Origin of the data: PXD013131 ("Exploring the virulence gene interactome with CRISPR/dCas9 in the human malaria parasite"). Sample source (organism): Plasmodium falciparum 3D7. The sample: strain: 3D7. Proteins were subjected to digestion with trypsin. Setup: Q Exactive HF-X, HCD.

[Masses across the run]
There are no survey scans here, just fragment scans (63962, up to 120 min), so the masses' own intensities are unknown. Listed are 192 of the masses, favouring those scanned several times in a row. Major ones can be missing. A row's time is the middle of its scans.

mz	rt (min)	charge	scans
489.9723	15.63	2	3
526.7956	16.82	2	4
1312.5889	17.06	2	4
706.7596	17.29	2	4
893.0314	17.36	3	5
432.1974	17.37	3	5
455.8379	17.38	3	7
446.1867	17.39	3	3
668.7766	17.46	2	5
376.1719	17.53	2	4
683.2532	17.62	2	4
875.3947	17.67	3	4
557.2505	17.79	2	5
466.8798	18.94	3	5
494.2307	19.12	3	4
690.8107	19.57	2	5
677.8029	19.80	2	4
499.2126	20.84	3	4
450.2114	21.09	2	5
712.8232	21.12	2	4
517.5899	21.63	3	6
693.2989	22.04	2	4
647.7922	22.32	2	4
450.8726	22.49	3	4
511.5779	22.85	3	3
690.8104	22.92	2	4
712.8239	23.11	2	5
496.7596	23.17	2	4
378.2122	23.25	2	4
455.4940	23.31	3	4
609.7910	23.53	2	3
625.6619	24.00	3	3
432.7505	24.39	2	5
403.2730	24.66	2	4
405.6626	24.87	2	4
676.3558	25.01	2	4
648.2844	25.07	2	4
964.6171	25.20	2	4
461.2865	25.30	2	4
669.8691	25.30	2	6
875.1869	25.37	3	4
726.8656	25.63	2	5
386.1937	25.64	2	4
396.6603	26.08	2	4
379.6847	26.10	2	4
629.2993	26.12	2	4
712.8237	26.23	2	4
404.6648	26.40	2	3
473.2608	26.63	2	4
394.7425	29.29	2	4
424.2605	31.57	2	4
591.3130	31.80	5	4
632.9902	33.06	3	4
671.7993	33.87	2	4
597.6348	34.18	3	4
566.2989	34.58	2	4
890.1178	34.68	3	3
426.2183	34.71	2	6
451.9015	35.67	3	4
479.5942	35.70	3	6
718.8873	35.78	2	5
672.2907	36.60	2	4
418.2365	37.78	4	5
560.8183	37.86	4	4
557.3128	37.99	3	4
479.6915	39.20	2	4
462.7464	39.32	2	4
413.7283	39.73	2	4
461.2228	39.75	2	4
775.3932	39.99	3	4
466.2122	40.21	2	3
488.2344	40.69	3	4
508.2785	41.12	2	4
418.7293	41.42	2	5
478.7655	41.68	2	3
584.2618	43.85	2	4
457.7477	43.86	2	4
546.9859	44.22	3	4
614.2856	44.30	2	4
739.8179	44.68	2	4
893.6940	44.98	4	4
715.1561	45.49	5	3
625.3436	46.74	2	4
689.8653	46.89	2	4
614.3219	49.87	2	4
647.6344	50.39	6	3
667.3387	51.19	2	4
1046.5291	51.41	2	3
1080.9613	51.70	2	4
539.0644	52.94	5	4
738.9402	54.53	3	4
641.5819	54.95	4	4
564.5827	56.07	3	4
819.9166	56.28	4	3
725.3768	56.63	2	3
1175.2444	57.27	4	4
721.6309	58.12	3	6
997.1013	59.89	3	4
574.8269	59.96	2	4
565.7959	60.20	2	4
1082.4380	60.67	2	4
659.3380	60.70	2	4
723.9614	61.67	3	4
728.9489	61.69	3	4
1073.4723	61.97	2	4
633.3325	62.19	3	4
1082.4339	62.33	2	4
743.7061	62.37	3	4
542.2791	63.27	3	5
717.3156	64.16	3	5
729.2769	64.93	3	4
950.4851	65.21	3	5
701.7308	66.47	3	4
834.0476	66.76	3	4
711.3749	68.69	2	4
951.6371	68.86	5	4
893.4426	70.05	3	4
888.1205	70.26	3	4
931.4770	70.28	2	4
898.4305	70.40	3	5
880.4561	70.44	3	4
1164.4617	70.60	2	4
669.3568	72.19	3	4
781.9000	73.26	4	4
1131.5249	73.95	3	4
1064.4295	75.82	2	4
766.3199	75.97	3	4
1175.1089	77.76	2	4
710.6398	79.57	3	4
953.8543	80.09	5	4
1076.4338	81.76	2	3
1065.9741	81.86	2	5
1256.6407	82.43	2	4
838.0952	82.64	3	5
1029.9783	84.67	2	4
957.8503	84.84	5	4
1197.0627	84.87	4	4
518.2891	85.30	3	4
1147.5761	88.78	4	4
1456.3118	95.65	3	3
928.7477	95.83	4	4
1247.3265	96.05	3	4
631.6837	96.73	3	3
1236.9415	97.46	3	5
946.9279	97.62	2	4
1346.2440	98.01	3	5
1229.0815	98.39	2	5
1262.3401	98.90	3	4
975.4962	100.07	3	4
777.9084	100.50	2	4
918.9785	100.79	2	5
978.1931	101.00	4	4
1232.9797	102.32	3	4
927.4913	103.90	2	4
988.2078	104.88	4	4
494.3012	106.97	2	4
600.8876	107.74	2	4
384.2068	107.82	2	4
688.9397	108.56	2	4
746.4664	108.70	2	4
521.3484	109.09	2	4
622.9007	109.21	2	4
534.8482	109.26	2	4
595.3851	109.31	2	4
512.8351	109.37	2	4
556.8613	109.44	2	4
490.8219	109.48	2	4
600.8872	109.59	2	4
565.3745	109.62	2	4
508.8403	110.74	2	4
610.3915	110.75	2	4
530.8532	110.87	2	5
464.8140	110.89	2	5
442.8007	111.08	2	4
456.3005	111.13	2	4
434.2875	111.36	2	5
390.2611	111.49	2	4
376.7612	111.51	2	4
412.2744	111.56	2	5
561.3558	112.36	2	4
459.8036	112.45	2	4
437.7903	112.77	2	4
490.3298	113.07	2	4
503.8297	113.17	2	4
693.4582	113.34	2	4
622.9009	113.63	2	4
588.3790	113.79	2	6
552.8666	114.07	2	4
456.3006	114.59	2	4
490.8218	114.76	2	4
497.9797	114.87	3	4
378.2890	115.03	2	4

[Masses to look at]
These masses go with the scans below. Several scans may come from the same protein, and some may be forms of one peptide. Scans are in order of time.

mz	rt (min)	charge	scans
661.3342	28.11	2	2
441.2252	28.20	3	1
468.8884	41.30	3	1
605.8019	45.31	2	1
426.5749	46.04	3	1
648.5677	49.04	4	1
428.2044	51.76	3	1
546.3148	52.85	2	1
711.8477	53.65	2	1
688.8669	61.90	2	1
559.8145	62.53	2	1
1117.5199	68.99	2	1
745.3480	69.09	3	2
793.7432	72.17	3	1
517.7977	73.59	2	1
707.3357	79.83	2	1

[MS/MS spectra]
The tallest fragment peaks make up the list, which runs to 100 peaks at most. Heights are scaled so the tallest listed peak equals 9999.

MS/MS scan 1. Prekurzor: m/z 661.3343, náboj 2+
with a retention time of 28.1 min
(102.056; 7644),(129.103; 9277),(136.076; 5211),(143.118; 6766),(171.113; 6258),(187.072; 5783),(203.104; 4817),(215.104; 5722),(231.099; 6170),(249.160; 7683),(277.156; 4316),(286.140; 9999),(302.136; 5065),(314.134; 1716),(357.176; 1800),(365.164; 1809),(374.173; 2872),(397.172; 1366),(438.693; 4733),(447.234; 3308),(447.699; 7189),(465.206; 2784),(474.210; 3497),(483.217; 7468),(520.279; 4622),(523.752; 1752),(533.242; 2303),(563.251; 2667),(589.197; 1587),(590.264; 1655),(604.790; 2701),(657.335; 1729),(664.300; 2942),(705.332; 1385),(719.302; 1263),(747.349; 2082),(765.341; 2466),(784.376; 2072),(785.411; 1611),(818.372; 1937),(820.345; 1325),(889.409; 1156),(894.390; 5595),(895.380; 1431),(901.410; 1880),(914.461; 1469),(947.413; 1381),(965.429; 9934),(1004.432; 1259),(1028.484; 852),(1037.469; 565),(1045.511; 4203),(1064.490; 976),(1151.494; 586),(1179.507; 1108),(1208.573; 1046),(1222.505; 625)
Possible identities:
- IYMEKHPEFK (0.99)
Assigned peaks:
y1-18	129.103
a2	249.160
imm. E	102.056
imm. Y	136.076
y4	520.279
b2	277.156
y8	1045.511
y9(2+)	604.790
b6-18	784.376
y5	657.335
y9	1208.573
b8	1028.484

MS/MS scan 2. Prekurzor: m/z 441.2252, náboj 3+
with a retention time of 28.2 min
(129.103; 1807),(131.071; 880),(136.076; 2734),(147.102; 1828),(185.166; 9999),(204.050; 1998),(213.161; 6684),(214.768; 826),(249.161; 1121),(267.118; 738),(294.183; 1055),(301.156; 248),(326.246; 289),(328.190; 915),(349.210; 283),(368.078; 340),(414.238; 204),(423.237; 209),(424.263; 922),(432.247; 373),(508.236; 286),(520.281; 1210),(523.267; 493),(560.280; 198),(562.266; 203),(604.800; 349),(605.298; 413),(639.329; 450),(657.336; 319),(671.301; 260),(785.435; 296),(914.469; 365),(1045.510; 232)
The same neutral mass as scan 1, in a different charge state and at about the same time. Recurring here: that scan's y4, y5, y8 and y9(2+).
Possible identities:
- IYMEKHPEFK (0.99)
Assigned peaks:
imm. Y	136.076
y1-18	129.103
y4	520.281
a2	249.161
y2	294.183
y8(2+)	523.267
y5-18	639.329
y9(2+) iso1	605.298
y7	914.469
y9(2+)	604.800
y5	657.336
y6	785.435
y8	1045.510

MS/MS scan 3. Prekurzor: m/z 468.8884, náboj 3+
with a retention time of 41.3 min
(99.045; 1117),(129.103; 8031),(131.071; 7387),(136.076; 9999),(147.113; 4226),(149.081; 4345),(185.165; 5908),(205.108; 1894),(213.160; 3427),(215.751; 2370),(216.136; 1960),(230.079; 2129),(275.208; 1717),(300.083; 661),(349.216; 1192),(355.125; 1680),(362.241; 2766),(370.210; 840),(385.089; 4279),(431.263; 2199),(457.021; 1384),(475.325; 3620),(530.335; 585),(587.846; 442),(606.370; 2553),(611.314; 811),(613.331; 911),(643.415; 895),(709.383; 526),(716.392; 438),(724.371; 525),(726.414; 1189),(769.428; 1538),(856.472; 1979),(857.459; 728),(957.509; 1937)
Possible identities:
- DNSMTSYMLSKK (0.99)
Assigned peaks:
imm. Y	136.076
y1-18	129.103
y1	147.113
y4	475.325
y3	362.241
y5	606.370
b2	230.079
y7	856.472
y8	957.509
y2	275.208
y6	769.428
b3-17	300.083

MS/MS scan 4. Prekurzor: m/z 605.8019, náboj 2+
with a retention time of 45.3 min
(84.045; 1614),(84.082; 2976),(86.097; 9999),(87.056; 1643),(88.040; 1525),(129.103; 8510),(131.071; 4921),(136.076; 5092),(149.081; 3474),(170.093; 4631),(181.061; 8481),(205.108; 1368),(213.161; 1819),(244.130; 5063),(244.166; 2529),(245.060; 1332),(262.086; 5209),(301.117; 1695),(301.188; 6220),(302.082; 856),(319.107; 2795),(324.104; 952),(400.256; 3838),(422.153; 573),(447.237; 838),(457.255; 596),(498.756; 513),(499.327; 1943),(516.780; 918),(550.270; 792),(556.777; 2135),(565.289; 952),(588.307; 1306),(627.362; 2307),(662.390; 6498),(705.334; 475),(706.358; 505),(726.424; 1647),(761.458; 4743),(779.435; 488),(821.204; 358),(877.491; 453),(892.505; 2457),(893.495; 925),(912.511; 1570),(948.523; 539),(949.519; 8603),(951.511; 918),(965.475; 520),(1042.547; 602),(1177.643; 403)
Possible identities:
- NM(+15.99)GMVYVVGPK (0.99)
Assigned peaks:
y9	949.519
y1-18	129.103
y6	662.390
y3	301.188
b2	262.086
imm. Y	136.076
y7	761.458
y4	400.256
imm. K-17	84.082
b3	319.107
y2	244.166
y8	892.505
y5	499.327
a1	87.056
b2-17	245.060
b3-17	302.082

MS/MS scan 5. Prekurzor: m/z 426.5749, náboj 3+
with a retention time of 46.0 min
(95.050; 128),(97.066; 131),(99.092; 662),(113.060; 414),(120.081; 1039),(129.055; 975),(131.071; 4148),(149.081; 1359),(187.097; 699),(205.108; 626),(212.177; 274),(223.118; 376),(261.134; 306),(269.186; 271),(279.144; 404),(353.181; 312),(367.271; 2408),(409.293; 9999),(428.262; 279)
Possible identities:
- FGLLQDSEKLK (0.60)
Assigned peaks:
imm. F	120.081

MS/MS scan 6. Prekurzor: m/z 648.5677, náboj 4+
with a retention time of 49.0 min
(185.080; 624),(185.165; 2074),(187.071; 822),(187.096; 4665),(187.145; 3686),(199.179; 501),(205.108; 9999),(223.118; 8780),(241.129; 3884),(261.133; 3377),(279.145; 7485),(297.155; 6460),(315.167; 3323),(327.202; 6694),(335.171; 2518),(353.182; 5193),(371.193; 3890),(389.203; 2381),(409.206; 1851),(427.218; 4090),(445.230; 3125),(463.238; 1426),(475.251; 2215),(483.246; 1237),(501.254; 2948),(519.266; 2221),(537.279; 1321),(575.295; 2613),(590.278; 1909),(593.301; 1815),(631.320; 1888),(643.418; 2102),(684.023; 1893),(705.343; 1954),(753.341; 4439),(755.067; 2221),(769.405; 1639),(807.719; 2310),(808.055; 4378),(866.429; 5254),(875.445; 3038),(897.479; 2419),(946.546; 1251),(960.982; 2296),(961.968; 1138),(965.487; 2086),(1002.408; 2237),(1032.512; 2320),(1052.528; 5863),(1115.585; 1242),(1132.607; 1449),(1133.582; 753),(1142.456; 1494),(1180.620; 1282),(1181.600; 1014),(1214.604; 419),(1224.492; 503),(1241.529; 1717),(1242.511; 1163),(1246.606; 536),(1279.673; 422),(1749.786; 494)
Possible identities:
- AVNENGEKPDEEVKSVLYDNVDK (0.99)
Assigned peaks:
int(GEK-18)	297.155
y9	1052.528
y7	866.429
y6	753.341
y21(3+) iso1	808.055
int(GEK)	315.167
y18(2+)	1032.512
y21(3+)	807.719
y4	475.251
y8	965.487
y5	590.278
y10	1180.620
y8(2+)	483.246

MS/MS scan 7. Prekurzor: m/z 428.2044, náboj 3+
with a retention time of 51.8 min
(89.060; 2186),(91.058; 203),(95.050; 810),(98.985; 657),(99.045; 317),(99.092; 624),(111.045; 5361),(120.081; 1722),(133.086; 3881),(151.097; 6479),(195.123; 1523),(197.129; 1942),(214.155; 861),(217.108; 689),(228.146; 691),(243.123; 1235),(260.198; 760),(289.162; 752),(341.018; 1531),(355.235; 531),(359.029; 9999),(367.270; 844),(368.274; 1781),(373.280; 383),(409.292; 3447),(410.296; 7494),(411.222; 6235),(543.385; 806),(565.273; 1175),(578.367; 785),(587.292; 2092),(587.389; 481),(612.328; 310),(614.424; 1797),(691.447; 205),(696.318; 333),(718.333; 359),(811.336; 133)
Possible identities:
- RAPFDMFENR (0.90)
Assigned peaks:
b5	587.292
imm. F	120.081
y4	565.273
y2	289.162
b2	228.146
b6	718.333
y5	696.318
y6	811.336

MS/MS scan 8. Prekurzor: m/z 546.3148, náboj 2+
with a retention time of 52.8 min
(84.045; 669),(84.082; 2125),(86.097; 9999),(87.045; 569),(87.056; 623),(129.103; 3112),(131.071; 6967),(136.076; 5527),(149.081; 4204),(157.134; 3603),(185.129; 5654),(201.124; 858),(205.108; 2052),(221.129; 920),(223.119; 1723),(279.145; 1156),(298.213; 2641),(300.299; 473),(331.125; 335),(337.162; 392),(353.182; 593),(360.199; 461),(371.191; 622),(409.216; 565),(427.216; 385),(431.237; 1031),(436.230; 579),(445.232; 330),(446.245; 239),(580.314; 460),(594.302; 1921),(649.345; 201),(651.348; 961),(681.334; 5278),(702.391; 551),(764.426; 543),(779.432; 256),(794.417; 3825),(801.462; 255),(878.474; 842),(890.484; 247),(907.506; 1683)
Possible identities:
- ALLLSYAQGR (0.99)
Assigned peaks:
imm. L/I	86.097
b2	185.129
imm. Y	136.076
y6	681.334
y7	794.417
a2	157.134
b3	298.213
y5	594.302
y8	907.506
y4	431.237
int(LS)	201.124
imm. Q-17	84.045
y3	360.199
y8-17	890.484

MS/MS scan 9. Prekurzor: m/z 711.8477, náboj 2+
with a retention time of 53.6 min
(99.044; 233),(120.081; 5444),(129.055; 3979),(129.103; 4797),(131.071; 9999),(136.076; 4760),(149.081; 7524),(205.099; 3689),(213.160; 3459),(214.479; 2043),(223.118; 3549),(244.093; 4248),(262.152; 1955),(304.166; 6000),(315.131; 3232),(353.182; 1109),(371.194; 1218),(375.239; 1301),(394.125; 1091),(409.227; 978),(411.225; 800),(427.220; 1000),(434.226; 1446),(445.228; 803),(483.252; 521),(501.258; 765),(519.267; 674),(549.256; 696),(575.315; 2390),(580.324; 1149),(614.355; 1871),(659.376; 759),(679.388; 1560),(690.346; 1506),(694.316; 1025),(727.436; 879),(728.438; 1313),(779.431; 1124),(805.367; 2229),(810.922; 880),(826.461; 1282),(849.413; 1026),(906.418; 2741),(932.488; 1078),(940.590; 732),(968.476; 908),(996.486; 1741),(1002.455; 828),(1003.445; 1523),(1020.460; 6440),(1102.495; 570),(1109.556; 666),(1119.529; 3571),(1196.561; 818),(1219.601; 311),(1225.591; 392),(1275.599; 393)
Possible identities:
- FGVVNTDDALESR (0.99)
Assigned peaks:
y9	1020.460
b3	304.166
imm. F	120.081
b2	205.099
y10	1119.529
y8	906.418
y5	575.315
y7	805.367
y2	262.152
y9-17	1003.445
y6	690.346
y9-18	1002.455
y10-17	1102.495

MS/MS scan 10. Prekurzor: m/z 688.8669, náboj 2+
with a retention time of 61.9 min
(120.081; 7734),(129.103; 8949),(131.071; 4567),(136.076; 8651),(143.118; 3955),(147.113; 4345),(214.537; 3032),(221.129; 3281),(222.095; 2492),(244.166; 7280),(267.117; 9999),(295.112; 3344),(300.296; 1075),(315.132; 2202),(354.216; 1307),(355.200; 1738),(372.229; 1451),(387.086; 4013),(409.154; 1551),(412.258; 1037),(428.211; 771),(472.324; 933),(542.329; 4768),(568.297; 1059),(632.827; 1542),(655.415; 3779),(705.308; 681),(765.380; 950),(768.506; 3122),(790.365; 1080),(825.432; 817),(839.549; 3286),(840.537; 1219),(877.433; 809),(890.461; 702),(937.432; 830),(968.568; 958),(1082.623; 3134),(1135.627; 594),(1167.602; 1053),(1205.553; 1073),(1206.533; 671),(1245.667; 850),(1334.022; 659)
Possible identities:
- MYNEALLGLQPK (0.99)
Assigned peaks:
a2	267.117
y1-18	129.103
imm. Y	136.076
y2	244.166
y5	542.329
y1	147.113
y6	655.415
b2	295.112
y8	839.549
y10	1082.623
y7	768.506
int(NEA)	315.132
y3-17	355.200
b3	409.154
y3	372.229
y3-18	354.216
int(LGLQ)	412.258
y9	968.568
y11	1245.667
int(NEAL)	428.211

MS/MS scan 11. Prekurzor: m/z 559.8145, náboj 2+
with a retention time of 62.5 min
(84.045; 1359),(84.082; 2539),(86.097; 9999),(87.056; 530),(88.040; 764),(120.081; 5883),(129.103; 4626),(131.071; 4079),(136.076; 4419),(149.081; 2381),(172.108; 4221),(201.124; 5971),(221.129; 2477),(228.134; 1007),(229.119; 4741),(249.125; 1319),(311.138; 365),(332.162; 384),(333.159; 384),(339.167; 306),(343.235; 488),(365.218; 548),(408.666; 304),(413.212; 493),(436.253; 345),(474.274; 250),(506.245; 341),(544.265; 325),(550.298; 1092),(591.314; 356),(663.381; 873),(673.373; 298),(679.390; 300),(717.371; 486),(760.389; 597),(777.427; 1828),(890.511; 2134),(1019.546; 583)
Possible identities:
- VEINLNAFAK (0.99)
Assigned peaks:
imm. L/I	86.097
a2	201.124
imm. F	120.081
b2	229.119
y1-18	129.103
imm. K-17	84.082
y8	890.511
y7	777.427
imm. E-18	84.045
y5	550.298
int(IN)	228.134
y6	663.381
y7-17	760.389
y9	1019.546
y3	365.218
imm. N	87.056
int(NLNA)	413.212
y4	436.253

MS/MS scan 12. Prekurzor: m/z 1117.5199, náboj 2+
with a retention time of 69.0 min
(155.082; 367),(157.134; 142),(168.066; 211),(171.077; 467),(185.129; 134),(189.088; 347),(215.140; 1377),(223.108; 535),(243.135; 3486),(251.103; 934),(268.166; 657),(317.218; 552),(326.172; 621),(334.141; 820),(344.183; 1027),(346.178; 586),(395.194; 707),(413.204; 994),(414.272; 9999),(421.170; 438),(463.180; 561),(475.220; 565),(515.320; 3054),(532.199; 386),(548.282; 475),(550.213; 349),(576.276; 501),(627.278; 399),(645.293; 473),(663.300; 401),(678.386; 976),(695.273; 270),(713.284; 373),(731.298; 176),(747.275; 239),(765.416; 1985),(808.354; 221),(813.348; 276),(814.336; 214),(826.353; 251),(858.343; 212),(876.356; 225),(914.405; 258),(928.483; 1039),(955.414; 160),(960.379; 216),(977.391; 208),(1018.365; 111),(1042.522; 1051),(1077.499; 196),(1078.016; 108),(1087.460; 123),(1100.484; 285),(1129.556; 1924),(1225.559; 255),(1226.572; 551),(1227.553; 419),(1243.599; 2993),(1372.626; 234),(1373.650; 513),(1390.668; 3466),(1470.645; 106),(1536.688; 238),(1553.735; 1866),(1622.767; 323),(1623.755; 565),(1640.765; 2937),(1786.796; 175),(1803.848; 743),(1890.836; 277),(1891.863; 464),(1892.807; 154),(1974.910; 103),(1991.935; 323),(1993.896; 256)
Possible identities:
- IETSYSYFNSNYSYTPGLK (0.99)
Assigned peaks:
y4	414.272
b2	243.135
y12	1390.668
y5	515.320
y11	1243.599
y14	1640.765
y7	765.416
y10	1129.556
y13	1553.735
a2	215.140
y9	1042.522
y8	928.483
b3	344.183
b4-18	413.204
y6	678.386
int(SY)	251.103
int(PGL)	268.166
b3-18	326.172
y3	317.218
y11-17	1226.572
int(SY-28)	223.108
y12-17	1373.650
int(TS-18)	171.077
b6-18	663.300
int(PG)	155.082
int(TS)	189.088
y14-18	1622.767
y15-17	1786.796

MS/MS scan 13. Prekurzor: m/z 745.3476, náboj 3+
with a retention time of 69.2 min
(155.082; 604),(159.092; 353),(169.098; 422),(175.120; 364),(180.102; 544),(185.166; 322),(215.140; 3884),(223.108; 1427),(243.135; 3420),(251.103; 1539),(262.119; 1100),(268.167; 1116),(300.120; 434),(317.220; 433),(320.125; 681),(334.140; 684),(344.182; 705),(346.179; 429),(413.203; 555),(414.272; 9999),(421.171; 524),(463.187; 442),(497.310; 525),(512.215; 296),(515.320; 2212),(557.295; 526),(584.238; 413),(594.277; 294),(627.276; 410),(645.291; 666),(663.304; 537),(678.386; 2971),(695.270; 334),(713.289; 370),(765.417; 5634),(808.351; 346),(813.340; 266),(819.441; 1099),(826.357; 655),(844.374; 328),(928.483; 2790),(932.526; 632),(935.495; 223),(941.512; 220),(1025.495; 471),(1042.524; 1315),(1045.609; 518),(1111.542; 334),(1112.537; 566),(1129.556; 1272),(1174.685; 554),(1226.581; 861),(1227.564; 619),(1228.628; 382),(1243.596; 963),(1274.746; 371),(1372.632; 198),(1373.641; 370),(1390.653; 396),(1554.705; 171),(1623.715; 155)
Same neutral mass as scan 12, in a different charge state and at about the same time. Shared peaks include scan 12's y4, y5, y6, y7, y8, y9, y10 and y11.
Possible identities:
- IETSYSYFNSNYSYTPGLK (0.99)
Assigned peaks:
y4	414.272
y7	765.417
a2	215.140
b2	243.135
y6	678.386
y8	928.483
y5	515.320
int(SY)	251.103
int(SY-28)	223.108
y9	1042.524
y10	1129.556
int(PGL)	268.167
int(FN)	262.119
y11	1243.596
y11-17	1226.581
b3	344.182
b7-18	826.357
int(PG)	155.082
y10-17	1112.537
b4-18	413.203
b6-18	663.304
y5-18	497.310
y9-17	1025.495
y3	317.220
y12-17	1373.641
y10-18	1111.542
b7	844.374
int(SYFN)	512.215
b5	594.277

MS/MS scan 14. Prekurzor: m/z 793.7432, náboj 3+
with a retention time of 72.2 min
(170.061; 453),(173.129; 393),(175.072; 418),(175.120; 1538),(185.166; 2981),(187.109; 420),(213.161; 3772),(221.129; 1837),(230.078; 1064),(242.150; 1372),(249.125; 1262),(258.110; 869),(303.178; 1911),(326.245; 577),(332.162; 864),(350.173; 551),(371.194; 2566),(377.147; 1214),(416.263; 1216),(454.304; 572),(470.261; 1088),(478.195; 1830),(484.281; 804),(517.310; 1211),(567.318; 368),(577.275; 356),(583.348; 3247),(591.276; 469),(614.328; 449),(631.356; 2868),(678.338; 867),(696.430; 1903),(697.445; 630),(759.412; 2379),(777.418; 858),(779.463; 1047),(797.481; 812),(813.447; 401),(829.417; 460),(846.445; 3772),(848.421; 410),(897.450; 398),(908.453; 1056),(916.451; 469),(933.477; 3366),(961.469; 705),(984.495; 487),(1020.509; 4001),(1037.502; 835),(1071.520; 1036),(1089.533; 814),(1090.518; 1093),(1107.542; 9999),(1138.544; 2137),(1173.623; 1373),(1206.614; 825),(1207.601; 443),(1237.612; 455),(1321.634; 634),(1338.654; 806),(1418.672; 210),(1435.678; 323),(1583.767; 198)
Possible identities:
- IVIQEITFNDVSSSSQNTLQR (0.99)
Assigned peaks:
y10	1107.542
y9	1020.509
b2	213.161
y7	846.445
y8	933.477
b5	583.348
a2	185.166
y5	631.356
int(IQE)	371.194
y6	759.412
y2	303.178
b6	696.430
int(TF-28)	221.129
int(TFND)	478.195
y1	175.120
b10	1173.623
int(IQ)	242.150
int(TF)	249.125
y3	416.263
int(FND)	377.147
y4	517.310
y10-17	1090.518
int(VIQE)	470.261
int(ND)	230.078
b7-18	779.463
int(QE)	258.110
y11	1206.614
y10-18	1089.533
b7	797.481
int(IQEI)	484.281
y12	1321.634
b3	326.245
b4	454.304
y8-17	916.451
y7-17	829.417
y5-17	614.328
int(VS)	187.109
int(SS)	175.072
y13	1435.678

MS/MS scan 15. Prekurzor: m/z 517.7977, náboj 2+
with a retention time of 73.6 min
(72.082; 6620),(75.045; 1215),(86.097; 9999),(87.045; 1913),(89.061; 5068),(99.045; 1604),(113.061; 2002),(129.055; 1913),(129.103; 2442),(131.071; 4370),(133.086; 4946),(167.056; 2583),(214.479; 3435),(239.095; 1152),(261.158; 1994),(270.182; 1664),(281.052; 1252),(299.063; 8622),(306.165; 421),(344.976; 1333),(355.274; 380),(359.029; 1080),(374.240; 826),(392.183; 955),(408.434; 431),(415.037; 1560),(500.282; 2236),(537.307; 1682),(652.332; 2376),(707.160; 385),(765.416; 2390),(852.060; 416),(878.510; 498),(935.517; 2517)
Possible identities:
- VGLLDYLNK (0.99)
Assigned peaks:
imm. L/I	86.097
imm. V	72.082
y8	935.517
a2	129.103
y6	765.416
y5	652.332
y2	261.158
y4	537.307
b3	270.182
int(LDY)	392.183
y3	374.240
y7	878.510

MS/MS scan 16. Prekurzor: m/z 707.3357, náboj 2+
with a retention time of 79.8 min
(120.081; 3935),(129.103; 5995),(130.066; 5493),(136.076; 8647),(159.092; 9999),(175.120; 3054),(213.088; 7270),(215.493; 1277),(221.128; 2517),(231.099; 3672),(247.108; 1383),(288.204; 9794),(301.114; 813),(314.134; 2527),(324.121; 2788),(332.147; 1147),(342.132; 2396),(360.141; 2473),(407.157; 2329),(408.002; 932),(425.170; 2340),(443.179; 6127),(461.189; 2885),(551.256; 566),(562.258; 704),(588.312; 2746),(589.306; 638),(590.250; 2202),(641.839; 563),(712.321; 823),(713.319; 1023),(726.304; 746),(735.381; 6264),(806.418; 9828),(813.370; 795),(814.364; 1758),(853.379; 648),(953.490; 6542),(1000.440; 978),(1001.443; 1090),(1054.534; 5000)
Possible identities:
- (+42.01)-STETFAFNADIR (0.99)
Assigned peaks:
y7	806.418
y2	288.204
b2-18	213.088
y8	953.490
y6	735.381
b4-18	443.179
y9	1054.534
imm. F	120.081
b2	231.099
y1	175.120
b4	461.189
y5	588.312
b3	360.141
b3-18	342.132
b5-18	590.250
a3	332.147
int(NAD)	301.114

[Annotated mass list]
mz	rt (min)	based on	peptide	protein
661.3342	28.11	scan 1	IYMEKHPEFK	ALBA4
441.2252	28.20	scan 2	IYMEKHPEFK	ALBA4
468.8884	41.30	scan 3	DNSMTSYMLSKK	Heat shock protein 90 (Q8IC05)
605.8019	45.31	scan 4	NM(+15.99)GMVYVVGPK	ALBA4
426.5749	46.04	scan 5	FGLLQDSEKLK (uncertain)	SAP domain-containing protein, putative (C0H535), if the peptide is right
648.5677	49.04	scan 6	AVNENGEKPDEEVKSVLYDNVDK	ALBA4
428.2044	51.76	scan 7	RAPFDMFENR	Heat shock protein 90 (Q8IC05)
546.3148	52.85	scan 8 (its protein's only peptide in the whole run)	ALLLSYAQGR	PH domain-containing protein (Q8IHV2) (rests on one peptide)
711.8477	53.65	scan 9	FGVVNTDDALESR	SAP domain-containing protein, putative (C0H535)
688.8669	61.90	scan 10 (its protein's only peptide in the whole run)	MYNEALLGLQPK	Uncharacterized protein (Q8I544) (rests on one peptide)
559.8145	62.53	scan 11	VEINLNAFAK	Uncharacterized protein (A0A143ZXE1)
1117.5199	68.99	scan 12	IETSYSYFNSNYSYTPGLK	ALBA4
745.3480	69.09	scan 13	IETSYSYFNSNYSYTPGLK	ALBA4
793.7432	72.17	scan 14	IVIQEITFNDVSSSSQNTLQR	SAP domain-containing protein, putative (C0H535)
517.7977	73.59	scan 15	VGLLDYLNK	Uncharacterized protein (A0A143ZXE1)
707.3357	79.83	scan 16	(+42.01)-STETFAFNADIR	Heat shock protein 90 (Q8IC05)

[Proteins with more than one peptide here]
- Scans 1, 2, 4, 6, 12 and 13: 4 peptides of DNA/RNA-binding protein ALBA4 (ALBA4, A0A5K1K8Y8). These scans cover residues 81-109, 185-207 and 250-260 of its 372 residues.
- Scans 3, 7 and 16: 3 peptides of Heat shock protein 90 (PF3D7_0708400, Q8IC05). These scans cover residues 2-13, 365-374 and 640-651 of its 745 residues.
- Scans 9 and 14: 2 peptides of SAP domain-containing protein, putative (PF3D7_0912500, C0H535). These scans cover residues 168-188 and 213-225 of its 288 residues. Scan 5 may belong here too.
- Scans 11 and 15: 2 peptides of Uncharacterized protein (PF3D7_0529400.1, A0A143ZXE1). These scans cover residues 1453-1471 of its 1582 residues.